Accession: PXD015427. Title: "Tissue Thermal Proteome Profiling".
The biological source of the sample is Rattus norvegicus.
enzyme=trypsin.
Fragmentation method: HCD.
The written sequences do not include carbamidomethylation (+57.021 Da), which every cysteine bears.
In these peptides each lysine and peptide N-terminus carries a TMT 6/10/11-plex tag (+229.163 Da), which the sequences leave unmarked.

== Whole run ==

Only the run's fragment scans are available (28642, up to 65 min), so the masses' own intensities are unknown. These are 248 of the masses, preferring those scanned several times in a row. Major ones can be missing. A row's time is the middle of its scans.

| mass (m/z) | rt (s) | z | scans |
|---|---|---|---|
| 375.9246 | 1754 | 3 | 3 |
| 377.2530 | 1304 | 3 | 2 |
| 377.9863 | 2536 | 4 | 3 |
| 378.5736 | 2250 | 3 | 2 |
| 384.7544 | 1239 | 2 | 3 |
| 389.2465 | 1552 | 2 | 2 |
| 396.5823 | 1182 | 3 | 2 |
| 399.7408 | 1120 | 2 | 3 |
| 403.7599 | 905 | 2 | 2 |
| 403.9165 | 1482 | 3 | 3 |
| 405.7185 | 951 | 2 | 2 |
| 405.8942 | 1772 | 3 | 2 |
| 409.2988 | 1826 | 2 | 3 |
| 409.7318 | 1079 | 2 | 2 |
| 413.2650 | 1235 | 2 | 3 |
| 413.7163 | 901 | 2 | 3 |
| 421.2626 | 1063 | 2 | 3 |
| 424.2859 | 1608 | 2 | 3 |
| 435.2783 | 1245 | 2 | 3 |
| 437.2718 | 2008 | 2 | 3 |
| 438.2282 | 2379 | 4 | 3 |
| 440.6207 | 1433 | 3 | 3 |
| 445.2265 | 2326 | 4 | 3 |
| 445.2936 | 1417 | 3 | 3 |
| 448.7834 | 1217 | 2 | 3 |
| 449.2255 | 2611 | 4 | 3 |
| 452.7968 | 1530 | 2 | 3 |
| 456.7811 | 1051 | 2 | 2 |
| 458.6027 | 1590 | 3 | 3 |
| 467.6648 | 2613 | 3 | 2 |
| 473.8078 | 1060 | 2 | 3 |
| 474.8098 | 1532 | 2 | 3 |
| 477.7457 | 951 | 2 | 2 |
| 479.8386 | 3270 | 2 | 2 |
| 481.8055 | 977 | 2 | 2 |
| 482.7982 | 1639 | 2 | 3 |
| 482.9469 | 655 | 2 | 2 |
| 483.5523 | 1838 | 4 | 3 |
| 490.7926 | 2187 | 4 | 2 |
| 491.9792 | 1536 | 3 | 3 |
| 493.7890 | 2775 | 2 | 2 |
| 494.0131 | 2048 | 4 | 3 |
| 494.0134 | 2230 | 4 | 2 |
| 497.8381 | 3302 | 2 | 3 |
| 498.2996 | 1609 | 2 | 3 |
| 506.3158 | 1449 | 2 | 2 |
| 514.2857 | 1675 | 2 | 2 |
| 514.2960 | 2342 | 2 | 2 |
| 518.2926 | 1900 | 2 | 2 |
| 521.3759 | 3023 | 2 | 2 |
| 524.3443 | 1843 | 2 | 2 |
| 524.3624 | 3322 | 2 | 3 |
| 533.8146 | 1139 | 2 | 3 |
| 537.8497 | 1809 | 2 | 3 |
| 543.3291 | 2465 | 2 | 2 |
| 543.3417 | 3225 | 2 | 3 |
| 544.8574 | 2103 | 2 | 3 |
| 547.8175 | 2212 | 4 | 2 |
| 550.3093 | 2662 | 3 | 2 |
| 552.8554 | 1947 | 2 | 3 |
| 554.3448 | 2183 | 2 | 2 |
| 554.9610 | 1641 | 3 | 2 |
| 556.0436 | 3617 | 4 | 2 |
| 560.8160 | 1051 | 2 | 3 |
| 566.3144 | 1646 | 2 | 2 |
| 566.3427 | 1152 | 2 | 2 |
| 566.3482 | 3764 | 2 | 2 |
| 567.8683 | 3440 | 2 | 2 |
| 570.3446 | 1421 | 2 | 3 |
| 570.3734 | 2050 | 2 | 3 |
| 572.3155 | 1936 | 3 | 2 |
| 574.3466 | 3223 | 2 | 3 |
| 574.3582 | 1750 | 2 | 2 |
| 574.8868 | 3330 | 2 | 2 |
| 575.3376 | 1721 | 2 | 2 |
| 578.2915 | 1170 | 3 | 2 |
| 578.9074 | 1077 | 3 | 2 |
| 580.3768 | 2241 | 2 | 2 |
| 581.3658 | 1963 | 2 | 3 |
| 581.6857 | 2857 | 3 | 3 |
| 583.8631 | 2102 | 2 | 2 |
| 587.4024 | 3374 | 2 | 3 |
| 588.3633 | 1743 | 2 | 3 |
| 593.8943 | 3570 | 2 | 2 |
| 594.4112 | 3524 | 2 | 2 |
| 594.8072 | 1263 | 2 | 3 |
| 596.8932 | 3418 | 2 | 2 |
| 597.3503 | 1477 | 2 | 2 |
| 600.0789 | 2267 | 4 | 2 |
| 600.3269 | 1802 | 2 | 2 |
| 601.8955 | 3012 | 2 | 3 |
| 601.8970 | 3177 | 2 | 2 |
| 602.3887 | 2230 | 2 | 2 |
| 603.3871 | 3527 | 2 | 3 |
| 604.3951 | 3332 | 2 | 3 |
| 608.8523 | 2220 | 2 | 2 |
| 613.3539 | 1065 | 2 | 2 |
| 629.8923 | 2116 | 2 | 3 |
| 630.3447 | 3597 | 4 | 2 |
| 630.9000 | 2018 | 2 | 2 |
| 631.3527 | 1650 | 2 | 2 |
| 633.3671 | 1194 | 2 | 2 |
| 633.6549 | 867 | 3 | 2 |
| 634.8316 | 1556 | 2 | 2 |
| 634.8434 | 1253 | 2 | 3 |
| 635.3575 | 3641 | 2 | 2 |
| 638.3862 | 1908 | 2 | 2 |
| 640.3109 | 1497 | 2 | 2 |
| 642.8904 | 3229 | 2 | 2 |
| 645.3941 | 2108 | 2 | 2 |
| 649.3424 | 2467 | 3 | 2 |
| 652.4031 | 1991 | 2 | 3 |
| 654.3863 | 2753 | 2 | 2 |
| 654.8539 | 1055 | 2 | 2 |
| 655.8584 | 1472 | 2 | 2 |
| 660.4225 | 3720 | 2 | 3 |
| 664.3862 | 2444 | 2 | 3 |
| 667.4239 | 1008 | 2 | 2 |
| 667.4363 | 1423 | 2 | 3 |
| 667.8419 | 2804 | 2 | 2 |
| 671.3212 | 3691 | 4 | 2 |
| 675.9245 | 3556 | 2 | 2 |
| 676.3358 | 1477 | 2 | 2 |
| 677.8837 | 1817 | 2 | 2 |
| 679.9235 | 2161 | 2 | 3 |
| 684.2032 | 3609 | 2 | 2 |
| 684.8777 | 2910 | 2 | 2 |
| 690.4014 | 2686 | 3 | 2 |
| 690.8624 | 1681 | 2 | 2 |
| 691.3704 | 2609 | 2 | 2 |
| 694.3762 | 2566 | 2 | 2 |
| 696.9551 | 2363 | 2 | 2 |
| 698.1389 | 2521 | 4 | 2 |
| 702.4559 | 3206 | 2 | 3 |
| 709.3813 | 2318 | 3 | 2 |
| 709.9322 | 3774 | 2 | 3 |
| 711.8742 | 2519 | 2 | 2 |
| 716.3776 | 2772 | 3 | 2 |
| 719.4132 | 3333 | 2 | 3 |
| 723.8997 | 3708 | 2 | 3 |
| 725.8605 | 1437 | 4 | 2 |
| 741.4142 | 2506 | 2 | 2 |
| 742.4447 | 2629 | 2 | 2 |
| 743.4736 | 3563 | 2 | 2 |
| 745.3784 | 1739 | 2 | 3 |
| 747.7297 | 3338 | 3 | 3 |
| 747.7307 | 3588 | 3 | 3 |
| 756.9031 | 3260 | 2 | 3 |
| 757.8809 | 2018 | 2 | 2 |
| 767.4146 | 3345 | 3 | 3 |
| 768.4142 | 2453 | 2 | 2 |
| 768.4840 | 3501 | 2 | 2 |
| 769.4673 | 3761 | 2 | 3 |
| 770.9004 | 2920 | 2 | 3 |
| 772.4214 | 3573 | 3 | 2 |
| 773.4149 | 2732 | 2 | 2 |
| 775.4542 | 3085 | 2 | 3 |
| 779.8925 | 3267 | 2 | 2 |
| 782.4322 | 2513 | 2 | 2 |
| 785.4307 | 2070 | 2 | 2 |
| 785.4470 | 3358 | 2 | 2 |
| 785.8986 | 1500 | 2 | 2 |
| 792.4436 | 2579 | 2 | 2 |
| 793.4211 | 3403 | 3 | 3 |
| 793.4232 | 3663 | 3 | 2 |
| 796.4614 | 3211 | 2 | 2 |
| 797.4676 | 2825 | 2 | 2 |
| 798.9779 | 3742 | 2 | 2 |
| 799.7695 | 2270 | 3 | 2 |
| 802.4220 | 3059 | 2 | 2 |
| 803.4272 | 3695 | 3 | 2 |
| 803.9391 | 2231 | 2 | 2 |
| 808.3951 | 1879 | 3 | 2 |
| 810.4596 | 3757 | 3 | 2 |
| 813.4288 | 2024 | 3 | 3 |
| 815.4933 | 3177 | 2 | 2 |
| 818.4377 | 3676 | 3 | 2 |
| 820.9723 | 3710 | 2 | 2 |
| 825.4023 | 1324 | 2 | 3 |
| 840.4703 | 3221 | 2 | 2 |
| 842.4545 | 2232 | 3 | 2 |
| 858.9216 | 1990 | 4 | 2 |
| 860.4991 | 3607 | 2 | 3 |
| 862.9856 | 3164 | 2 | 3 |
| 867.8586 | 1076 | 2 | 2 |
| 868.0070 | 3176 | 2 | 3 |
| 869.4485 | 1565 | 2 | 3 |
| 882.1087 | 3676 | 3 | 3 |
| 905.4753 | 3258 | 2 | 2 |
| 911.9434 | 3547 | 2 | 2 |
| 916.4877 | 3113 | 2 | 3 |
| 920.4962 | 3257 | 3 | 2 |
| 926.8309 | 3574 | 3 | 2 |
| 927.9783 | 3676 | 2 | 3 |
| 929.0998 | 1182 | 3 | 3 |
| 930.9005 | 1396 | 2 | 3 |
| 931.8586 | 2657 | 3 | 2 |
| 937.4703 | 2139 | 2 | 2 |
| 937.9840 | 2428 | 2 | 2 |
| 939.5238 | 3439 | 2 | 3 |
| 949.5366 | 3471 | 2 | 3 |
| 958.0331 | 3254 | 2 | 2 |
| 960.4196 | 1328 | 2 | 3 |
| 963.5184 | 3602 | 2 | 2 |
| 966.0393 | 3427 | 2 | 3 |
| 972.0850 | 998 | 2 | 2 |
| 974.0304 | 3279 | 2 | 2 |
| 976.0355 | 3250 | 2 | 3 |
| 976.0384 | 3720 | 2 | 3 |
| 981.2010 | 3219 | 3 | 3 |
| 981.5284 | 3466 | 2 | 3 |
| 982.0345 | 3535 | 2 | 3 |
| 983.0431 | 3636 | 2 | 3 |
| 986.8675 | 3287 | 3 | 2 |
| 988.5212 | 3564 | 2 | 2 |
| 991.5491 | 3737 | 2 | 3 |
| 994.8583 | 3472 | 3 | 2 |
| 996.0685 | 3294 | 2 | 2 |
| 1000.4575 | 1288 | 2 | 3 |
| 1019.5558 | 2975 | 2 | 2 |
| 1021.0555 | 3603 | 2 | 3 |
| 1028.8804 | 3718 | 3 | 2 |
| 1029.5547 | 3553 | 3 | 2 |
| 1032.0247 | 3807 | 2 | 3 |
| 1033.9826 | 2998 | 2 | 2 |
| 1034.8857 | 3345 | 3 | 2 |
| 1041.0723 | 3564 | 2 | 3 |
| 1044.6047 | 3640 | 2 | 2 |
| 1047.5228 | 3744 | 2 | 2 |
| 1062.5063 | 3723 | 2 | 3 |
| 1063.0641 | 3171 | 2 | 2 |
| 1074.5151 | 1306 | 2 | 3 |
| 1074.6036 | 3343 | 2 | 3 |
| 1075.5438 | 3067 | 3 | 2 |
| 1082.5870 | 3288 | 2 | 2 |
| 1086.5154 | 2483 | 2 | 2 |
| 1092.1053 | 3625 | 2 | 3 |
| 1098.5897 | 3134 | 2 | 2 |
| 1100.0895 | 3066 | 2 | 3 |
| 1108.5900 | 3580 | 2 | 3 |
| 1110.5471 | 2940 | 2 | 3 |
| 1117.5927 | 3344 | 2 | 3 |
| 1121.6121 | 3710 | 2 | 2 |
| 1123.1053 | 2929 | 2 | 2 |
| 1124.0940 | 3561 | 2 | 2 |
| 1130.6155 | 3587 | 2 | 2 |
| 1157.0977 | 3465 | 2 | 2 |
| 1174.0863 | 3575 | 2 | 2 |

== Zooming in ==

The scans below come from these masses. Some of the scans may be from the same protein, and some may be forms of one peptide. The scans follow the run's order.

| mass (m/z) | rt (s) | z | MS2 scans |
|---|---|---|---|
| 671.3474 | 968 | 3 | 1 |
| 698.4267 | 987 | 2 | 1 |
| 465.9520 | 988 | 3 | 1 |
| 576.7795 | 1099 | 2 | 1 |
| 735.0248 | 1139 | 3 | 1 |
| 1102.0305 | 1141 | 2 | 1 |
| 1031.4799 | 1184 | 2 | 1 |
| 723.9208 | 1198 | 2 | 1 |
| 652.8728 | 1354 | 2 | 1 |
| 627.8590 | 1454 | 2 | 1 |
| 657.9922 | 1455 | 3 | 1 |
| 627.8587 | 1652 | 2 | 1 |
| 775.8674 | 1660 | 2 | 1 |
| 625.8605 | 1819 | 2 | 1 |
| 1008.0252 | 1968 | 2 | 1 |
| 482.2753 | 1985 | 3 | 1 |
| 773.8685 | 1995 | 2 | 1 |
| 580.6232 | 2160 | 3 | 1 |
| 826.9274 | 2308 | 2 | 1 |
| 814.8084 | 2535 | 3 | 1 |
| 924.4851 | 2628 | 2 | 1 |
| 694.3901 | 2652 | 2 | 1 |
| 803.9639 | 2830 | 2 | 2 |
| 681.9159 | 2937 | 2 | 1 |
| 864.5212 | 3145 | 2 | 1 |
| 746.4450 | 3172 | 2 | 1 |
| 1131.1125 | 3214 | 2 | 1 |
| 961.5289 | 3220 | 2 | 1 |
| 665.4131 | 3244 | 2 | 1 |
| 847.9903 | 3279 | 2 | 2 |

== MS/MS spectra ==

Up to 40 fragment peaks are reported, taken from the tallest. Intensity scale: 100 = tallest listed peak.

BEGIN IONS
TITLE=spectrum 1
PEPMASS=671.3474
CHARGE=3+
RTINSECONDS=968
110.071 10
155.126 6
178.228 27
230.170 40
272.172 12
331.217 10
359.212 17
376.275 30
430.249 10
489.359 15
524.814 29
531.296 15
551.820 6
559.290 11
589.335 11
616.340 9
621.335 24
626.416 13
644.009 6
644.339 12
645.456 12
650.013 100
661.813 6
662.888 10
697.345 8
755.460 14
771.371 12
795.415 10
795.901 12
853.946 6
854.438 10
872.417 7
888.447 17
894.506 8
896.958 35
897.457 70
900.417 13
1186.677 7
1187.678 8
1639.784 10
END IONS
Proposed sequence: EAEM[Oxidation]EEHREHIK (prob. 0.99)
Protein: Eukaryotic translation initiation factor 4 gamma 1 (Eif4g1, D3ZU13)
Assignments: 650.013 = p-CH4SO+++ | 230.170 = tag ion | 376.275 = y1 | 524.814 = y6++ | 359.212 = b1 | 489.359 = y2 | 531.296 = a3 | 755.460 = y4 | 626.416 = y3 | 900.417 = b6-CH4SO | 771.371 = b5-CH4SO | 559.290 = b3 | 589.335 = y7++ | 331.217 = a1 | 430.249 = b2 | 110.071 = imm. H

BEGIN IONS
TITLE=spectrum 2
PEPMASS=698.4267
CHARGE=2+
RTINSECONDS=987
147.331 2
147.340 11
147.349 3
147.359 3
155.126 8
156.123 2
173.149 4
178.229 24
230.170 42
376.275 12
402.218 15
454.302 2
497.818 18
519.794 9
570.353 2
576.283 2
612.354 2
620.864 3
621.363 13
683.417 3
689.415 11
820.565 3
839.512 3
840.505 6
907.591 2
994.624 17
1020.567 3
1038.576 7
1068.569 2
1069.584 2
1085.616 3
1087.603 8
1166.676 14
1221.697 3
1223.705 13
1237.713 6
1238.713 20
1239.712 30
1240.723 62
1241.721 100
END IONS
Proposed sequence: GDSSSKK (prob. 0.95)
Protein: Protein disulfide-isomerase A6 (Pdia6, Q63081)
Assignments: 230.170 = tag ion | 497.818 = y5++ | 994.624 = y5 | 402.218 = b2 | 376.275 = y1 | 689.415 = p-H2O++ | 820.565 = y3 | 1020.567 = b6 | 454.302 = y4++ | 576.283 = b4 | 907.591 = y4

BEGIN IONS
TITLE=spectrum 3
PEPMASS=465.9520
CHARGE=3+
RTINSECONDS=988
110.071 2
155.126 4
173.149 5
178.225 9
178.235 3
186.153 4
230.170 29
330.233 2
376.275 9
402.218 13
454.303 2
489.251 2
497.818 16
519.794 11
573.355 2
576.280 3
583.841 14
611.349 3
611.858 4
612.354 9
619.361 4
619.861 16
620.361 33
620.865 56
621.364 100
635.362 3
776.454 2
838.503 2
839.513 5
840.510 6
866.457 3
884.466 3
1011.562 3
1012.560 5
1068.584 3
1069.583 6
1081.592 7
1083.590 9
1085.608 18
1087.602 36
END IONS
Same neutral mass as scan 2, in a different charge state and at about the same time. Shared peaks include scan 2's b2, b4, y1, y4++ and y5++.
Proposed sequence: GDSSSKK (prob. 0.90)
Protein: Protein disulfide-isomerase A6 (Pdia6, Q63081)
Assignments: 230.170 = tag ion | 497.818 = y5++ | 402.218 = b2 | 376.275 = y1 | 576.280 = b4 | 454.303 = y4++ | 489.251 = b3

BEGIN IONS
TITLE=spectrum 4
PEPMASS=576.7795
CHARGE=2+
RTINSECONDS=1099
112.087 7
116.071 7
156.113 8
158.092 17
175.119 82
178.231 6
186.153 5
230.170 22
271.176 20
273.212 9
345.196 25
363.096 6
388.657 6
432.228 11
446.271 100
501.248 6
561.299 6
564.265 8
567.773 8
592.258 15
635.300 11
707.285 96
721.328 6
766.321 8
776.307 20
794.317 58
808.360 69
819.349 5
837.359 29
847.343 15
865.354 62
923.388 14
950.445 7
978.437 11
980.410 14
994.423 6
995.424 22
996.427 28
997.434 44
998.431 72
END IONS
Proposed sequence: DSCDSALR (prob. 0.99)
Protein: F-actin-capping protein subunit alpha-1 (Capza1, B2GUZ5)
Assignments: 446.271 = y4 | 707.285 = b4 | 175.119 = y1 | 808.360 = y7 | 865.354 = b6 | 794.317 = b5 | 837.359 = a6 | 345.196 = b1 | 230.170 = tag ion | 776.307 = b5-H2O | 271.176 = y2-NH3 | 158.092 = y1-NH3 | 847.343 = b6-H2O | 592.258 = b3 | 978.437 = b7 | 432.228 = b2 | 567.773 = p-H2O++ | 564.265 = a3 | 766.321 = a5 | 112.087 = imm. R-NH3 | 950.445 = a7 | 363.096 = int(SCD) | 721.328 = y6 | 561.299 = y5

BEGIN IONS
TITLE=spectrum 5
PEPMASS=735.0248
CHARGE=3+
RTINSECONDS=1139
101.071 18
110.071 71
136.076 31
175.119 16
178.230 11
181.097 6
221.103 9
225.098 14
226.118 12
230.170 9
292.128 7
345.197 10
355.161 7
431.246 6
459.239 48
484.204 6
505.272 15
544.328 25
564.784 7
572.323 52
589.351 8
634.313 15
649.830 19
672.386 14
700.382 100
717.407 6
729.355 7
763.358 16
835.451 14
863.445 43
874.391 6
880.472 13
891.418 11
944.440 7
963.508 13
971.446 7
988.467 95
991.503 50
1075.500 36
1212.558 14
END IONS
Proposed sequence: DNIQYQHSPQEETTQR (prob. 0.99)
Protein: SH3 domain containing 21 (Sh3d21, F6PUS4)
Assignments: 700.382 = b4 | 988.467 = y8 | 110.071 = imm. H | 572.323 = b3 | 991.503 = b6 | 459.239 = b2 | 863.445 = b5 | 1075.500 = y9 | 136.076 = imm. Y | 544.328 = a3 | 101.071 = imm. Q | 175.119 = y1 | 763.358 = y6 | 634.313 = y5 | 505.272 = y4 | 672.386 = a4 | 835.451 = a5 | 1212.558 = y10 | 225.098 = int(HS) | 963.508 = a6 | 226.118 = int(PQ) | 891.418 = y7 | 345.197 = b1 | 230.170 = tag ion | 355.161 = int(PQE) | 292.128 = int(QY) | 971.446 = y8-NH3 | 564.784 = b7++ | 484.204 = int(PQEE) | 874.391 = y7-NH3 | 431.246 = a2

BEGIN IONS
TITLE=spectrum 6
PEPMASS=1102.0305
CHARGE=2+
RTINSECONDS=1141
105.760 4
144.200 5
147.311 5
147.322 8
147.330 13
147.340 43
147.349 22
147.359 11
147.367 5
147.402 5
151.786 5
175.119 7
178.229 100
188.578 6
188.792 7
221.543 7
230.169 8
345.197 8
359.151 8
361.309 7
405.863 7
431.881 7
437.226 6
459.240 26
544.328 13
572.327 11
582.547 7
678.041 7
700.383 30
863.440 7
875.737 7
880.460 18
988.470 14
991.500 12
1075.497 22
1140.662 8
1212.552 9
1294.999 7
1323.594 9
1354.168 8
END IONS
Same neutral mass as scan 5, at another charge and at about the same time. The peaks in common include scan 5's b3, b4, b5, b6, y1, y8, y9 and y10.
Proposed sequence: DNIQYQHSPQEETTQR (prob. 0.99)
Protein: SH3 domain containing 21 (Sh3d21, F6PUS4)
Assignments: 700.383 = b4 | 459.240 = b2 | 1075.497 = y9 | 988.470 = y8 | 544.328 = a3 | 991.500 = b6 | 572.327 = b3 | 1323.594 = y11-NH3 | 1212.552 = y10 | 345.197 = b1 | 230.169 = tag ion | 175.119 = y1 | 863.440 = b5

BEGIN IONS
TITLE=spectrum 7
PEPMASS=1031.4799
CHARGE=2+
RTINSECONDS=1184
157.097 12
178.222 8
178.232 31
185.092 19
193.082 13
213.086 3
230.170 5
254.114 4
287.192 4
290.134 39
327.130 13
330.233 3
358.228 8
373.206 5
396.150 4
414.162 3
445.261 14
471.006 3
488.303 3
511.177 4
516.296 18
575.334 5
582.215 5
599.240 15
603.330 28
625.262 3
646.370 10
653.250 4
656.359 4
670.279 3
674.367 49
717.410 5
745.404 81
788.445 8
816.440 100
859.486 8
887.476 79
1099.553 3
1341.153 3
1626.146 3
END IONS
Proposed sequence: GASASAAAAPDNSNAASEPSS (prob. 0.99)
Protein: Selenide, water dikinase 2 (rCG_40148, A0A8I6AUE8)
Assignments: 816.440 = b8 | 745.404 = b7 | 887.476 = b9 | 674.367 = b6 | 290.134 = y3 | 603.330 = b5 | 185.092 = int(PS) | 516.296 = b4 | 599.240 = int(PDNSNA) | 445.261 = b3 | 193.082 = y2 | 327.130 = int(PDN) | 157.097 = int(PS-CO) | 646.370 = a6 | 788.445 = a8 | 859.486 = a9 | 358.228 = b2 | 717.410 = a7 | 575.334 = a5 | 230.170 = tag ion | 656.359 = b6-H2O | 287.192 = b1 | 414.162 = int(PDNS) | 330.233 = a2 | 488.303 = a4 | 1099.553 = b11 | 213.086 = int(PD)

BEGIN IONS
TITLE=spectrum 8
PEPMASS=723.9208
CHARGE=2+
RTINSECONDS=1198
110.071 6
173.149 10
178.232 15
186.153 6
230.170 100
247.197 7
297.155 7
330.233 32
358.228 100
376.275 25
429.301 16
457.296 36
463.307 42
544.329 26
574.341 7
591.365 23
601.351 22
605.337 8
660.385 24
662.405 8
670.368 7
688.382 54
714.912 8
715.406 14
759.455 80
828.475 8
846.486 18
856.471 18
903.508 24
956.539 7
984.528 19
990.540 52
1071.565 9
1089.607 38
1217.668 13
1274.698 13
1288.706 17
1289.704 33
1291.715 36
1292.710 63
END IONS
Proposed sequence: QVSGSPAQSK (prob. 0.99)
Protein: SH3 domain containing 21 (Sh3d21, F6PUS4)
Assignments: 230.170 = tag ion | 358.228 = b1 | 759.455 = y5 | 688.382 = b5 | 990.540 = y8 | 463.307 = y2 | 1089.607 = y9 | 457.296 = b2 | 330.233 = a1 | 544.329 = b3 | 376.275 = y1 | 903.508 = y7 | 660.385 = a5 | 591.365 = y3 | 601.351 = b4 | 984.528 = b8 | 846.486 = y6 | 856.471 = b7 | 429.301 = a2 | 715.406 = p-NH3++ | 1071.565 = b9 | 828.475 = y6-H2O | 662.405 = y4 | 714.912 = p-H2O++ | 670.368 = b5-H2O | 297.155 = int(PAQ) | 574.341 = y3-NH3 | 956.539 = a8

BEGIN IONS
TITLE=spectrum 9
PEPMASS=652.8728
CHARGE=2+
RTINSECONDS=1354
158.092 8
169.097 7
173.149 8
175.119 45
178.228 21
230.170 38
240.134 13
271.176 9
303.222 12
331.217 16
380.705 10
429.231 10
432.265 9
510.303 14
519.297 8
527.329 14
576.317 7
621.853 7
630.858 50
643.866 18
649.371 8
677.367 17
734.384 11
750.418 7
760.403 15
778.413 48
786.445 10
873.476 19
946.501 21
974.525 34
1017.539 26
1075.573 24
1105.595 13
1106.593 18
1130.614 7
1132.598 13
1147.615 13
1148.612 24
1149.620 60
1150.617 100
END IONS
Proposed sequence: TTSGTTPAAIR (prob. 0.99)
Protein: Macrophage-capping protein (Capg, Q6AYC4)
Assignments: 778.413 = b6 | 175.119 = y1 | 230.170 = tag ion | 974.525 = y10 | 1017.539 = b9 | 946.501 = b8 | 873.476 = y9 | 643.866 = p-H2O++ | 677.367 = b5 | 331.217 = b1 | 760.403 = b6-H2O | 510.303 = y5-NH3 | 527.329 = y5 | 240.134 = int(PAA) | 303.222 = a1 | 786.445 = y8 | 271.176 = y2-NH3 | 432.265 = b2 | 519.297 = b3 | 158.092 = y1-NH3 | 649.371 = a5 | 1130.614 = b10 | 576.317 = b4 | 169.097 = int(PA) | 750.418 = a6

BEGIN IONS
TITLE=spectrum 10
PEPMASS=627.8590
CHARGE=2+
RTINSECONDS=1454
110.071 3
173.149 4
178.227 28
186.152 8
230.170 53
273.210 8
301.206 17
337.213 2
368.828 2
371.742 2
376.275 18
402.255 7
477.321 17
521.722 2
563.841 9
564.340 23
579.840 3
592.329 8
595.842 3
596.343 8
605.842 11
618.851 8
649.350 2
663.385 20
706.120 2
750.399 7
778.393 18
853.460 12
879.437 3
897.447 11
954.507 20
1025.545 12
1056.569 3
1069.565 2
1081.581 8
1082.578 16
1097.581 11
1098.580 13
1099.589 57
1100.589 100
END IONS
Proposed sequence: ATW[Trp->Kynurenin]GETK (prob. 0.90)
Protein: Calreticulin (Calr3, F7EM31)
Assignments: 230.170 = tag ion | 954.507 = y6 | 663.385 = y4 | 778.393 = b5 | 376.275 = y1 | 301.206 = b1 | 477.321 = y2 | 853.460 = y5 | 273.210 = a1 | 592.329 = b3 | 618.851 = p-H2O++ | 750.399 = a5 | 402.255 = b2 | 879.437 = b6 | 649.350 = b4

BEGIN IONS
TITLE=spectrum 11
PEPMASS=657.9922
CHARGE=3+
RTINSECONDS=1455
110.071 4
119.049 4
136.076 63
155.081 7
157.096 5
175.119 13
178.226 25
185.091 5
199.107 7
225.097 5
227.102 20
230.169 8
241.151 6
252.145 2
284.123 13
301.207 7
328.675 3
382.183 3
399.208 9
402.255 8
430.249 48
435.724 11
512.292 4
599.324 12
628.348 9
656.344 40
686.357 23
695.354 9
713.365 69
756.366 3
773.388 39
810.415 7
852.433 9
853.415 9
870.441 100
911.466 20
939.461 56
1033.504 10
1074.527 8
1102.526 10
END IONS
Proposed sequence: AEPEGPEYPSSSISHR (prob. 0.99)
Protein: ADP-ribosylation factor-binding protein GGA3 (Gga3, A0A0G2JV04)
Assignments: 870.441 = y8 | 713.365 = b5 | 136.076 = imm. Y | 939.461 = b7 | 430.249 = b2 | 656.344 = b4 | 773.388 = y7 | 686.357 = y6 | 911.466 = a7 | 227.102 = int(EP) | 284.123 = int(PEG) | 175.119 = y1 | 599.324 = y5 | 435.724 = y8++ | 1102.526 = b8 | 1033.504 = y9 | 853.415 = y8-NH3 | 695.354 = b5-H2O | 399.208 = y3 | 628.348 = a4 | 852.433 = y8-H2O | 1074.527 = a8 | 230.169 = tag ion | 402.255 = a2 | 301.207 = b1 | 155.081 = int(GP) | 810.415 = b6 | 199.107 = int(EP-CO) | 157.096 = int(PS-CO) | 185.091 = int(PS) | 225.097 = int(SH) | 110.071 = imm. H | 512.292 = y4 | 756.366 = y7-NH3 | 382.183 = y3-NH3

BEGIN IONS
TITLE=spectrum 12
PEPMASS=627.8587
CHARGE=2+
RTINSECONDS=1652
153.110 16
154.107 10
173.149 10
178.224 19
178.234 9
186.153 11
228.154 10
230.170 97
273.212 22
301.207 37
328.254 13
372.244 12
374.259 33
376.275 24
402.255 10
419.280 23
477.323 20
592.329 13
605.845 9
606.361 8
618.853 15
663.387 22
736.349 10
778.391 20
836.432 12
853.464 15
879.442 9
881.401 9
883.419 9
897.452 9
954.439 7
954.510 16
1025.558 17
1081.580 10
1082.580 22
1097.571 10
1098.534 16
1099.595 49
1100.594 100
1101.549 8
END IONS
Same precursor as scan 10, but 3 min later. Recurring here: scan 10's b3, b5, b6, y1, y2, y4, y5 and y6.
Proposed sequence: ATW[Trp->Kynurenin]GETK (prob. 0.90)
Protein: Calreticulin (Calr3, F7EM31)
Assignments: 230.170 = tag ion | 301.207 = b1 | 374.259 = a2 | 376.275 = y1 | 663.387 = y4 | 273.212 = a1 | 477.323 = y2 | 778.391 = b5 | 954.510 = y6 | 618.853 = p-H2O++ | 853.464 = y5 | 592.329 = b3 | 836.432 = y5-NH3 | 402.255 = b2 | 879.442 = b6 | 606.361 = y3

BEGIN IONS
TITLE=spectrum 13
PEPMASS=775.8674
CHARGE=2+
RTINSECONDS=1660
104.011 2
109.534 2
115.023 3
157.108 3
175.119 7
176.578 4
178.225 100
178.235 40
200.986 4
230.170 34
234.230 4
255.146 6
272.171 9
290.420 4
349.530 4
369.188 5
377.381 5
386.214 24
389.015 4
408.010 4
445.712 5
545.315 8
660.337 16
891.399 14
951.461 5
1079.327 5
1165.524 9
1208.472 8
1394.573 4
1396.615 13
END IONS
Proposed sequence: ISDDEW[Trp->Kynurenin]ADNPR (prob. 0.85)
Protein: Fibrous sheath-interacting protein 1 (Fsip1, Q66H16)
Assignments: 230.170 = tag ion | 386.214 = y3 | 660.337 = b4 | 891.399 = y7 | 272.171 = y2 | 1165.524 = b8 | 1208.472 = y10 | 545.315 = b3 | 175.119 = y1 | 255.146 = y2-NH3 | 369.188 = y3-NH3 | 157.108 = y1-H2O

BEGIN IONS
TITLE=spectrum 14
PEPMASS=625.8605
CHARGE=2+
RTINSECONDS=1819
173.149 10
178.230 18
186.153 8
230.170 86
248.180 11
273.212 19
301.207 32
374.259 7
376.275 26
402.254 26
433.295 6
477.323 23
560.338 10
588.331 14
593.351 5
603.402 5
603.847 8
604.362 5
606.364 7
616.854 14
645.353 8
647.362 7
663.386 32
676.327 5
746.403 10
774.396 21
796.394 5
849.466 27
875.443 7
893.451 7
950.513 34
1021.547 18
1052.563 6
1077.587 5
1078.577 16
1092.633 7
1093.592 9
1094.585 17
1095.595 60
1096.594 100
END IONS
Relative to scan 12, the neutral mass is about 4.00 Da lighter. The peaks in common include that scan's b1, b2, y1, y2, y3 and y4. Moved by the same mass: that scan's b3 to 588.331, b5 to 774.396, b6 to 875.443, y5 to 849.466, y6 to 950.513.
Proposed sequence: ATWGETK (prob. 0.99)
Protein: Calreticulin (Calr3, F7EM31)
Assignments: 230.170 = tag ion | 950.513 = y6 | 301.207 = b1 | 663.386 = y4 | 849.466 = y5 | 402.254 = b2 | 376.275 = y1 | 477.323 = y2 | 774.396 = b5 | 273.212 = a1 | 588.331 = b3 | 616.854 = p-H2O++ | 560.338 = a3 | 746.403 = a5 | 645.353 = b4 | 606.364 = y3 | 875.443 = b6 | 374.259 = a2

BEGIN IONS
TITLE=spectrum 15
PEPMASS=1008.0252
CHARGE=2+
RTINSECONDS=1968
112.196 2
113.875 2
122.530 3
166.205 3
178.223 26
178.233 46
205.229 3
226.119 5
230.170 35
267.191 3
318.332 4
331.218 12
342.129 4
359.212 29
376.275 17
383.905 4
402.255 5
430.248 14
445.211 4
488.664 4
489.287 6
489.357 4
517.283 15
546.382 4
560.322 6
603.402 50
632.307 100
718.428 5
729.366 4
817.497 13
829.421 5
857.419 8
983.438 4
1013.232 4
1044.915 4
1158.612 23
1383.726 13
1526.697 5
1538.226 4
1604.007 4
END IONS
Proposed sequence: EASDPQPEDVDGGLK (prob. 0.99)
Protein: F-actin-capping protein subunit alpha-1 (Capza1, B2GUZ5)
Assignments: 632.307 = b4 | 603.402 = y4 | 230.170 = tag ion | 359.212 = b1 | 1158.612 = y9 | 376.275 = y1 | 517.283 = b3 | 430.248 = b2 | 817.497 = y6 | 1383.726 = y11 | 331.218 = a1 | 857.419 = b6 | 489.287 = a3 | 829.421 = a6 | 402.255 = a2 | 718.428 = y5 | 226.119 = int(PQ) | 489.357 = y2 | 729.366 = b5 | 342.129 = int(PED) | 546.382 = y3

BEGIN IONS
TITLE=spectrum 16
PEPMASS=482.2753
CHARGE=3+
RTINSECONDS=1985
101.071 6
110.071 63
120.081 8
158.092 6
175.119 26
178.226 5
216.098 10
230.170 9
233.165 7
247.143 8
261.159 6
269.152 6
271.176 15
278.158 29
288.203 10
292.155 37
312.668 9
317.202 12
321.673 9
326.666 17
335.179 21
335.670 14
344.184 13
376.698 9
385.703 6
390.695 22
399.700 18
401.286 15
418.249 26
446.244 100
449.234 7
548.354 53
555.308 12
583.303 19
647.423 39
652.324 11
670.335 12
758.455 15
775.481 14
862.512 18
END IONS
Proposed sequence: SEHSQVFIIR (prob. 0.99)
Protein: Fibrous sheath-interacting protein 1 (Fsip1, Q66H16)
Assignments: 446.244 = b2 | 110.071 = imm. H | 548.354 = y4 | 647.423 = y5 | 292.155 = b3++ | 418.249 = a2 | 175.119 = y1 | 390.695 = b5-H2O++ | 583.303 = b3 | 862.512 = y7 | 399.700 = b5++ | 326.666 = b4-H2O++ | 271.176 = y2-NH3 | 401.286 = y3 | 758.455 = y6-NH3 | 775.481 = y6 | 335.670 = b4++ | 555.308 = a3 | 317.202 = b1 | 670.335 = b4 | 652.324 = b4-H2O | 216.098 = int(SQ) | 288.203 = y2 | 230.170 = tag ion | 247.143 = int(VF) | 120.081 = imm. F | 233.165 = int(FI-CO) | 449.234 = b6++ | 101.071 = imm. Q | 261.159 = int(FI) | 158.092 = y1-NH3

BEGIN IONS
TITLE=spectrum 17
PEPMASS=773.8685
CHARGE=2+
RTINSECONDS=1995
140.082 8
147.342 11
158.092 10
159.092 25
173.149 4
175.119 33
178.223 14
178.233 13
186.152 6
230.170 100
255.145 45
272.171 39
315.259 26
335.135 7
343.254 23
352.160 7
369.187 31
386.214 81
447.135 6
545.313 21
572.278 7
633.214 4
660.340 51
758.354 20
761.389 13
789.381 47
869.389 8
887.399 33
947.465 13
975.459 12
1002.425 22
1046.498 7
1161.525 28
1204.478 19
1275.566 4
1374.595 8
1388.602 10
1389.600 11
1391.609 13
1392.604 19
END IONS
Compared with scan 13, this peptide measures about 4.00 Da lighter. The peaks in common include that scan's b3, b4, y1, y2 and y3. Moved by the same mass: that scan's b8 to 1161.525, y7 to 887.399, y10 to 1204.478.
Proposed sequence: ISDDEWADNPR (prob. 0.99)
Protein: Fibrous sheath-interacting protein 1 (Fsip1, Q66H16)
Assignments: 230.170 = tag ion | 386.214 = y3 | 660.340 = b4 | 789.381 = b5 | 255.145 = y2-NH3 | 272.171 = y2 | 887.399 = y7 | 175.119 = y1 | 369.187 = y3-NH3 | 1161.525 = b8 | 315.259 = a1 | 159.092 = imm. W | 343.254 = b1 | 1002.425 = y8 | 545.313 = b3 | 758.354 = y6 | 1204.478 = y10 | 761.389 = a5 | 947.465 = a6 | 975.459 = b6 | 158.092 = y1-NH3 | 869.389 = y7-H2O | 1046.498 = b7 | 572.278 = y5 | 447.135 = int(SDDE) | 1275.566 = b9

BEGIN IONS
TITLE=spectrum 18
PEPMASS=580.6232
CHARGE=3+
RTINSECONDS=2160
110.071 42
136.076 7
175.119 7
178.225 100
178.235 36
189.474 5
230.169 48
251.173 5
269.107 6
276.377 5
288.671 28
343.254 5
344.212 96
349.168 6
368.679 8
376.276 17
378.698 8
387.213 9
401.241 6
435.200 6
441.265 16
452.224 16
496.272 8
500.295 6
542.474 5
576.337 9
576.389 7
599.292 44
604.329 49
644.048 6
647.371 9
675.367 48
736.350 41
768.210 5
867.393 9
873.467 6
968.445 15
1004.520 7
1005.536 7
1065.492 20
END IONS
Proposed sequence: NPYAPTMHFNYR (prob. 0.99)
Protein: Oxygen-dependent coproporphyrinogen-III oxidase, mitochondrial (Cpox, Q3B7D0)
Assignments: 344.212 = b1 | 604.329 = b3 | 230.169 = tag ion | 675.367 = b4 | 599.292 = y4 | 110.071 = imm. H | 736.350 = y5 | 1065.492 = y8 | 452.224 = y3 | 441.265 = b2 | 968.445 = y7 | 576.337 = a3 | 647.371 = a4 | 867.393 = y6 | 368.679 = y5++ | 175.119 = y1 | 136.076 = imm. Y | 435.200 = y3-NH3 | 873.467 = b6 | 269.107 = int(MH)

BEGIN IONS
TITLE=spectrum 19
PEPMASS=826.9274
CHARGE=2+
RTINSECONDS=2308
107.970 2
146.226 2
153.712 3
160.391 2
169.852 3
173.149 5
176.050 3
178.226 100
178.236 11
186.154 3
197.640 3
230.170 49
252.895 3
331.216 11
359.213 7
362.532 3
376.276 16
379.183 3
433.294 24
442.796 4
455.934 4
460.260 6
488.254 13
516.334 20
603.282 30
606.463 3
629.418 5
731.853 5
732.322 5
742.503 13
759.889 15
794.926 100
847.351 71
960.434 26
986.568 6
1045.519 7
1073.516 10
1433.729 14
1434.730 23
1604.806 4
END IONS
Proposed sequence: EEDEDLLM[Oxidation]GK (prob. 0.99)
Protein: Calreticulin (Calr3, F7EM31)
Assignments: 794.926 = p-CH4SO++ | 847.351 = b5 | 230.170 = tag ion | 603.282 = b3 | 960.434 = b6 | 433.294 = y2 | 516.334 = y3-CH4SO | 376.276 = y1 | 488.254 = b2 | 742.503 = y5-CH4SO | 331.216 = a1 | 1073.516 = b7 | 1045.519 = a7 | 359.213 = b1 | 460.260 = a2 | 986.568 = y7-CH4SO | 732.322 = b4 | 629.418 = y4-CH4SO

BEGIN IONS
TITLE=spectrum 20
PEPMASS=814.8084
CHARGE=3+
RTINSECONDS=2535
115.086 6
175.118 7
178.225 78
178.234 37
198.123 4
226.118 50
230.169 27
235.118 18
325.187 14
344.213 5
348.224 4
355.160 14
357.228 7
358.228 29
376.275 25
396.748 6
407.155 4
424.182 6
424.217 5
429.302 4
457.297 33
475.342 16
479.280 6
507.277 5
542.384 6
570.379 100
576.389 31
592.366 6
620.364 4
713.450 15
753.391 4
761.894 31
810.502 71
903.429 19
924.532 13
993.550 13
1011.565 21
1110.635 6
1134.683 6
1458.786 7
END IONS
Proposed sequence: QVLPQESVPTPQVPHTVK (prob. 0.99)
Protein: SH3 domain containing 21 (Sh3d21, F6PUS4)
Assignments: 570.379 = b3 | 810.502 = y5 | 226.118 = int(PQ) | 457.297 = b2 | 576.389 = y3 | 358.228 = b1 | 230.169 = tag ion | 376.275 = y1 | 1011.565 = b7 | 235.118 = int(PH) | 475.342 = y2 | 713.450 = y4 | 325.187 = int(PQV) | 355.160 = int(PQE) | 924.532 = b6 | 357.228 = y4++ | 1110.635 = b8 | 396.748 = y5-H2O++ | 542.384 = a3 | 1134.683 = y8 | 424.217 = int(PTPQ) | 348.224 = y4-H2O++ | 198.123 = int(PQ-CO) | 429.302 = a2

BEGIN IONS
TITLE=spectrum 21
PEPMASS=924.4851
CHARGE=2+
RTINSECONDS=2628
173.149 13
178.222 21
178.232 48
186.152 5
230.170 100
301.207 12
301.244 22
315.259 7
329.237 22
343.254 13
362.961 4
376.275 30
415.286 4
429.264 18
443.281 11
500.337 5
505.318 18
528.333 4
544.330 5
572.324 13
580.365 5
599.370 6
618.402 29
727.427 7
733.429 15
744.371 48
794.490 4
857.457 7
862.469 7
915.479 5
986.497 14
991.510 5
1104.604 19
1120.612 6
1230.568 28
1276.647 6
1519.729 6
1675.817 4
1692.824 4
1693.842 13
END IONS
Proposed sequence: VNEGDLEEDLEK (prob. 0.99)
Protein: Ubiquitin carboxyl-terminal hydrolase 1 (Usp1, Q569C3)
Assignments: 230.170 = tag ion | 744.371 = b5 | 376.275 = y1 | 618.402 = y3 | 1230.568 = b9 | 301.244 = a1 | 329.237 = b1 | 1104.604 = y7 | 505.318 = y2 | 733.429 = y4 | 986.497 = b7 | 572.324 = b3 | 443.281 = b2 | 857.457 = b6 | 862.469 = y5 | 1519.729 = y11 | 1276.647 = y9 | 544.330 = a3 | 915.479 = p-H2O++ | 991.510 = y6 | 415.286 = a2
Another precursor seems to contribute: AQVAQPGGDTIFGK/2 at m/z 924.03, with 429.264 = b2 | 528.333 = b3 | 580.365 = y3 | 599.370 = b4 | 727.427 = b5 | 1120.612 = y9

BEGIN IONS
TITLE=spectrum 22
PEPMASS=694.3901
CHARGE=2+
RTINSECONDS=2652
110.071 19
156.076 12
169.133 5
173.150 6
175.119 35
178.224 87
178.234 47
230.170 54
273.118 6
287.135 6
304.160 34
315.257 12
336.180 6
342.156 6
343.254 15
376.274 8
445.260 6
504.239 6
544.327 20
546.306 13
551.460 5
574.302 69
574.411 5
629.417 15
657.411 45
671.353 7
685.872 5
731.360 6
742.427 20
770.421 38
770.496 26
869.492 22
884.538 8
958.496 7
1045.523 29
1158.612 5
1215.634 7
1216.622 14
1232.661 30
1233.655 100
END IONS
Proposed sequence: LSNLINAEER (prob. 0.99)
Protein: DNA mismatch repair protein (Msh6, D4A0U9)
Assignments: 230.170 = tag ion | 657.411 = b4 | 175.119 = y1 | 304.160 = y2 | 1045.523 = y9 | 770.496 = b5 | 544.327 = b3 | 343.254 = b1 | 629.417 = a4 | 315.257 = a1 | 884.538 = b6 | 958.496 = y8 | 731.360 = y6 | 287.135 = y2-NH3 | 504.239 = y4 | 685.872 = p-NH3++

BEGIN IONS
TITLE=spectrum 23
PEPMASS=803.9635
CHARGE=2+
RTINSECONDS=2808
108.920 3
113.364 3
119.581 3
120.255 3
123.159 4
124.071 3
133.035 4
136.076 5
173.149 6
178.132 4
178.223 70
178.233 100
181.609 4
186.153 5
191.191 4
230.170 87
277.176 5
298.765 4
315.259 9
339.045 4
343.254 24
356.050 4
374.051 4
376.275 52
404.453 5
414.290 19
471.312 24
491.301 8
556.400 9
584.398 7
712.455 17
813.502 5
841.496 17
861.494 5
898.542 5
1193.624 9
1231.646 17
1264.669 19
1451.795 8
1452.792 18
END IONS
Proposed sequence: LAGIQEFQDK (prob. 0.99)
Protein: Synaptojanin-1 (Synj1, Q62910)
Assignments: 230.170 = tag ion | 376.275 = y1 | 343.254 = b1 | 471.312 = b3 | 1264.669 = y9 | 414.290 = b2 | 712.455 = b5 | 841.496 = b6 | 1231.646 = b9 | 315.259 = a1 | 1193.624 = y8 | 556.400 = a4 | 491.301 = y2 | 584.398 = b4 | 813.502 = a6

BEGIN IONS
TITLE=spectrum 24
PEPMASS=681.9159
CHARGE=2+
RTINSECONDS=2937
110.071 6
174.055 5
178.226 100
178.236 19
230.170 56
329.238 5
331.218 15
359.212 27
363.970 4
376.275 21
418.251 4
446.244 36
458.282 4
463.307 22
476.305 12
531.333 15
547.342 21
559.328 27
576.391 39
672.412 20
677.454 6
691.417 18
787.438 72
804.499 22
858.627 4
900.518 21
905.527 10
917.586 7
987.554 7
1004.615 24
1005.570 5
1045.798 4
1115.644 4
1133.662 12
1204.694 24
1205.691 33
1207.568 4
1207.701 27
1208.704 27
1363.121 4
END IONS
Proposed sequence: ESILDLSK (prob. 0.99)
Protein: U6 snRNA-associated Sm-like protein LSm7 (Lsm7, A0A8I5ZMR4)
Assignments: 787.438 = b5 | 230.170 = tag ion | 576.391 = y3 | 446.244 = b2 | 559.328 = b3 | 359.212 = b1 | 1004.615 = y7 | 463.307 = y2 | 804.499 = y5 | 900.518 = b6 | 376.275 = y1 | 672.412 = b4 | 691.417 = y4 | 531.333 = a3 | 331.218 = a1 | 917.586 = y6 | 987.554 = b7 | 418.251 = a2

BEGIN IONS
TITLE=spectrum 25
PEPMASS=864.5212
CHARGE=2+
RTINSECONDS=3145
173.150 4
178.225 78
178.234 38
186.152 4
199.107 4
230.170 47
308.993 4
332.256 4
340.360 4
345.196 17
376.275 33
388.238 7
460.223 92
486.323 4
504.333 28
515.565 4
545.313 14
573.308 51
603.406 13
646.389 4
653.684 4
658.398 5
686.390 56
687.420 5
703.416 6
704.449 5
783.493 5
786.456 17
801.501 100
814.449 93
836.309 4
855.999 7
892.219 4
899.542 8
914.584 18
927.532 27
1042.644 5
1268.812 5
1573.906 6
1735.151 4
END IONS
Proposed sequence: DDIIQIPTVQK (prob. 0.99)
Protein: Kinesin-like protein KIF2B (Kif2b, Q5XI51)
Assignments: 801.501 = y5 | 814.449 = b5 | 460.223 = b2 | 686.390 = b4 | 573.308 = b3 | 230.170 = tag ion | 376.275 = y1 | 504.333 = y2 | 927.532 = b6 | 914.584 = y6 | 345.196 = b1 | 786.456 = a5 | 545.313 = a3 | 603.406 = y3 | 899.542 = a6 | 855.999 = p-NH3++ | 1268.812 = y9 | 783.493 = y5-H2O | 658.398 = a4 | 687.420 = y4-NH3 | 704.449 = y4 | 1042.644 = y7 | 486.323 = y2-H2O | 199.107 = int(PT)

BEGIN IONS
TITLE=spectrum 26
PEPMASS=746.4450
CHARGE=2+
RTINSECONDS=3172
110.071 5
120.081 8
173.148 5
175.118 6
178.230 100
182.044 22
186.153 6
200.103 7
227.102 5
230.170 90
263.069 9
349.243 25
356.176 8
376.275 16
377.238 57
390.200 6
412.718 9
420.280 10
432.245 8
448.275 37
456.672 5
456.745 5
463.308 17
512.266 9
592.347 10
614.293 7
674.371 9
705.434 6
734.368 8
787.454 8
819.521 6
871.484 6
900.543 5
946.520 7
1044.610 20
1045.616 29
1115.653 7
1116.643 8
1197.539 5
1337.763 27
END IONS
Proposed sequence: FAPELLESK (prob. 0.99)
Protein: DNA replication complex GINS protein SLD5 (Gins4, Q499W2)
Assignments: 230.170 = tag ion | 377.238 = b1 | 448.275 = b2 | 349.243 = a1 | 1044.610 = y7 | 463.308 = y2 | 376.275 = y1 | 420.280 = a2 | 592.347 = y3 | 674.371 = b4 | 120.081 = imm. F | 787.454 = b5 | 1115.653 = y8 | 705.434 = y4 | 900.543 = b6

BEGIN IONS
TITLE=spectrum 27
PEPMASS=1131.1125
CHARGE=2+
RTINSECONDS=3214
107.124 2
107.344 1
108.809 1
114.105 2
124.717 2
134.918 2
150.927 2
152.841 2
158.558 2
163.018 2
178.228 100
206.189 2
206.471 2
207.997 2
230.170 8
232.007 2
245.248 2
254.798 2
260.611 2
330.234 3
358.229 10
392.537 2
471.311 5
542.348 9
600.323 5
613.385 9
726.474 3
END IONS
Proposed sequence: QLAALGQNEPLPAEAPWAR (prob. 0.90)
Protein: Rho guanine nucleotide exchange factor 2 (Arhgef2, Q5FVC2)
Assignments: 358.229 = b1 | 542.348 = b3 | 613.385 = b4 | 230.170 = tag ion | 471.311 = b2 | 600.323 = y5 | 330.234 = a1 | 726.474 = b5

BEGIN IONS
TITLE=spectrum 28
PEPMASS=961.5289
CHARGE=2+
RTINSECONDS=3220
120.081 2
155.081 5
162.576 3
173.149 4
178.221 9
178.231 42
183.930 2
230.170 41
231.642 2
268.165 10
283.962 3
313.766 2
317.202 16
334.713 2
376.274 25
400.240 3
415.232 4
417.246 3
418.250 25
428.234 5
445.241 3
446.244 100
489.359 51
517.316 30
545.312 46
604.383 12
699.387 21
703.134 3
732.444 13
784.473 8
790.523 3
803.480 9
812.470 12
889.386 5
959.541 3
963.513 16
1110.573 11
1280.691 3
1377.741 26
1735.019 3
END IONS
Proposed sequence: SEVPGIFCAGADLK (prob. 0.99)
Protein: Methylglutaconyl-CoA hydratase, mitochondrial (Auh, F1LU71)
Assignments: 446.244 = b2 | 489.359 = y2 | 545.312 = b3 | 230.170 = tag ion | 517.316 = a3 | 1377.741 = y11 | 418.250 = a2 | 376.274 = y1 | 699.387 = b5 | 317.202 = b1 | 963.513 = y7 | 732.444 = y5 | 812.470 = b6 | 604.383 = y3 | 1110.573 = y8 | 268.165 = int(PGI) | 803.480 = y6 | 784.473 = a6 | 155.081 = int(PG) | 428.234 = b2-H2O | 415.232 = int(PGIF) | 1280.691 = y10 | 959.541 = b7 | 120.081 = imm. F

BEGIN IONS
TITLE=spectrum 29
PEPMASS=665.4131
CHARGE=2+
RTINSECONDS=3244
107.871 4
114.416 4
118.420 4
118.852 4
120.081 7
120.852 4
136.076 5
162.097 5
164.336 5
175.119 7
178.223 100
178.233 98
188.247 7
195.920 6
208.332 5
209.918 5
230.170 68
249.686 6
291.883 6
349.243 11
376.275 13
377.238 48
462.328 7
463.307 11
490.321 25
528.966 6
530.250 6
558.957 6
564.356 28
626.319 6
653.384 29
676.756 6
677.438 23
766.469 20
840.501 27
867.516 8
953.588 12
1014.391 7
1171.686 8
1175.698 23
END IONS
Proposed sequence: FLYLTSK (prob. 0.99)
Protein: Fibrous sheath-interacting protein 1 (Fsip1, Q66H16)
Assignments: 230.170 = tag ion | 377.238 = b1 | 653.384 = b3 | 564.356 = y3 | 840.501 = y5 | 490.321 = b2 | 677.438 = y4 | 766.469 = b4 | 376.275 = y1 | 953.588 = y6 | 349.243 = a1 | 463.307 = y2 | 867.516 = b5 | 462.328 = a2 | 120.081 = imm. F | 136.076 = imm. Y

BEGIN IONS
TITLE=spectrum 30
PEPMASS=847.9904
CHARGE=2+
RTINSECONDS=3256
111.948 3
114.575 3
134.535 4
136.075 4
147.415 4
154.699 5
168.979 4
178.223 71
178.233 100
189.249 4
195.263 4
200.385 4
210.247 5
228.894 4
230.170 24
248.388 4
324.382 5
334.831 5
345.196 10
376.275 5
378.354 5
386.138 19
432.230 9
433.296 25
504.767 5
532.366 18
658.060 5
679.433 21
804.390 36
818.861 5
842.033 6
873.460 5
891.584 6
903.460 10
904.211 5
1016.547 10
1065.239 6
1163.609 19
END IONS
Proposed sequence: N[Deamidated]SLGSDVLFVGK (prob. 0.99)
Protein: 5'-3' exoribonuclease (Xrn2, A6K799)
Assignments: 804.390 = b6 | 433.296 = y2 | 230.170 = tag ion | 679.433 = y4 | 1163.609 = b9 | 532.366 = y3 | 1016.547 = b8 | 903.460 = b7 | 345.196 = b1 | 432.230 = b2 | 891.584 = y6 | 376.275 = y1

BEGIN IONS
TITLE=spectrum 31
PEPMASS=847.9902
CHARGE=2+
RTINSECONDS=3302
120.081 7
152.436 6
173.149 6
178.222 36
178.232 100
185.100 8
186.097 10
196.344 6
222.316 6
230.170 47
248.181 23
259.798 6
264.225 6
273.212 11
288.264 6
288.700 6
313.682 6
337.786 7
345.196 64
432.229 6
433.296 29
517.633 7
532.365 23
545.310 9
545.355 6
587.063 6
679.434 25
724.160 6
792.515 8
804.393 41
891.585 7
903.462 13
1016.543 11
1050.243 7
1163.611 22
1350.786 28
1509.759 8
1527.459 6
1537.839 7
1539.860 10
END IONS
Same precursor as scan 30. The peaks in common include that scan's b6, b7, b8, b9, y2, y3, y4 and y6.
Proposed sequence: N[Deamidated]SLGSDVLFVGK (prob. 0.99)
Protein: 5'-3' exoribonuclease (Xrn2, A6K799)
Assignments: 345.196 = b1 | 230.170 = tag ion | 804.393 = b6 | 433.296 = y2 | 1350.786 = y11 | 679.434 = y4 | 532.365 = y3 | 1163.611 = b9 | 903.462 = b7 | 1016.543 = b8 | 545.310 = b3 | 792.515 = y5 | 120.081 = imm. F | 891.585 = y6 | 432.229 = b2

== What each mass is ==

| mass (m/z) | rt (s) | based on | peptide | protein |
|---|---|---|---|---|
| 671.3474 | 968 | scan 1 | EAEM[Oxidation]EEHREHIK | Eif4g1 |
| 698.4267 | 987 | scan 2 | GDSSSKK | Pdia6 |
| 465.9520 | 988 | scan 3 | GDSSSKK | Pdia6 |
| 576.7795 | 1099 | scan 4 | DSCDSALR | Capza1 |
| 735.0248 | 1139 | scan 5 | DNIQYQHSPQEETTQR | Sh3d21 |
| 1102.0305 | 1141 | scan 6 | DNIQYQHSPQEETTQR | Sh3d21 |
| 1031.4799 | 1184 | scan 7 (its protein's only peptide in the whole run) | GASASAAAAPDNSNAASEPSS | Selenide, water dikinase 2 (A0A8I6AUE8) (rests on one peptide) |
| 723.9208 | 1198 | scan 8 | QVSGSPAQSK | Sh3d21 |
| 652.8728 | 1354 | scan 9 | TTSGTTPAAIR | Capg |
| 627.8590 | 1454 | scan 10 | ATW[Trp->Kynurenin]GETK | Calr3 |
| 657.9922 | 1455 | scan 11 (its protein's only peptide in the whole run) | AEPEGPEYPSSSISHR | Gga3 (rests on one peptide) |
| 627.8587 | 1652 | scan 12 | ATW[Trp->Kynurenin]GETK | Calr3 |
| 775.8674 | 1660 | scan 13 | ISDDEW[Trp->Kynurenin]ADNPR | Fsip1 |
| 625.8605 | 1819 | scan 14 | ATWGETK | Calr3 |
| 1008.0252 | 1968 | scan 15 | EASDPQPEDVDGGLK | Capza1 |
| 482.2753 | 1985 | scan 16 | SEHSQVFIIR | Fsip1 |
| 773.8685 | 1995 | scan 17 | ISDDEWADNPR | Fsip1 |
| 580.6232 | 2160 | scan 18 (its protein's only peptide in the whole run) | NPYAPTMHFNYR | Cpox (rests on one peptide) |
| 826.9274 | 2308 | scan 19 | EEDEDLLM[Oxidation]GK | Calr3 |
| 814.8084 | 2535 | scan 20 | QVLPQESVPTPQVPHTVK | Sh3d21 |
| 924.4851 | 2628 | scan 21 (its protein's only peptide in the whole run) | VNEGDLEEDLEK | Usp1 (rests on one peptide) |
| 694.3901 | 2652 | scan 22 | LSNLINAEER | Msh6 |
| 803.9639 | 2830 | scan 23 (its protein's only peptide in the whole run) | LAGIQEFQDK | Synj1 (rests on one peptide) |
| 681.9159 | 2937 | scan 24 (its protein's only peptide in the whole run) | ESILDLSK | Lsm7 (rests on one peptide) |
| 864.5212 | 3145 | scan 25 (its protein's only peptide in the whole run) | DDIIQIPTVQK | Kif2b (rests on one peptide) |
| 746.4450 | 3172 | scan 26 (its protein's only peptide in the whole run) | FAPELLESK | Gins4 (rests on one peptide) |
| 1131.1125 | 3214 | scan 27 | QLAALGQNEPLPAEAPWAR | Arhgef2 |
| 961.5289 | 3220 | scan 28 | SEVPGIFCAGADLK | Auh |
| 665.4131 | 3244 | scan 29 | FLYLTSK | Fsip1 |
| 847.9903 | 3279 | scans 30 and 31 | N[Deamidated]SLGSDVLFVGK | Xrn2 |

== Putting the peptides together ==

- Scans 4 and 15: 2 peptides of F-actin-capping protein subunit alpha-1 (Capza1, B2GUZ5). These scans cover residues 104-118 and 122-129 of its 286 residues.
- Scans 5, 6, 8 and 20: 3 peptides of SH3 domain containing 21 (Sh3d21, F6PUS4). These scans cover residues 522-537, 569-578 and 620-637 of its 730 residues.
- Scans 10, 12, 14 and 19: 2 peptides of Calreticulin (Calr3, F7EM31). These scans cover residues 328-334 and 354-363 of its 379 residues.
- Scans 13, 16, 17 and 29: 3 peptides of Fibrous sheath-interacting protein 1 (Fsip1, Q66H16). These scans cover residues 70-80, 177-183 and 249-258 of its 438 residues.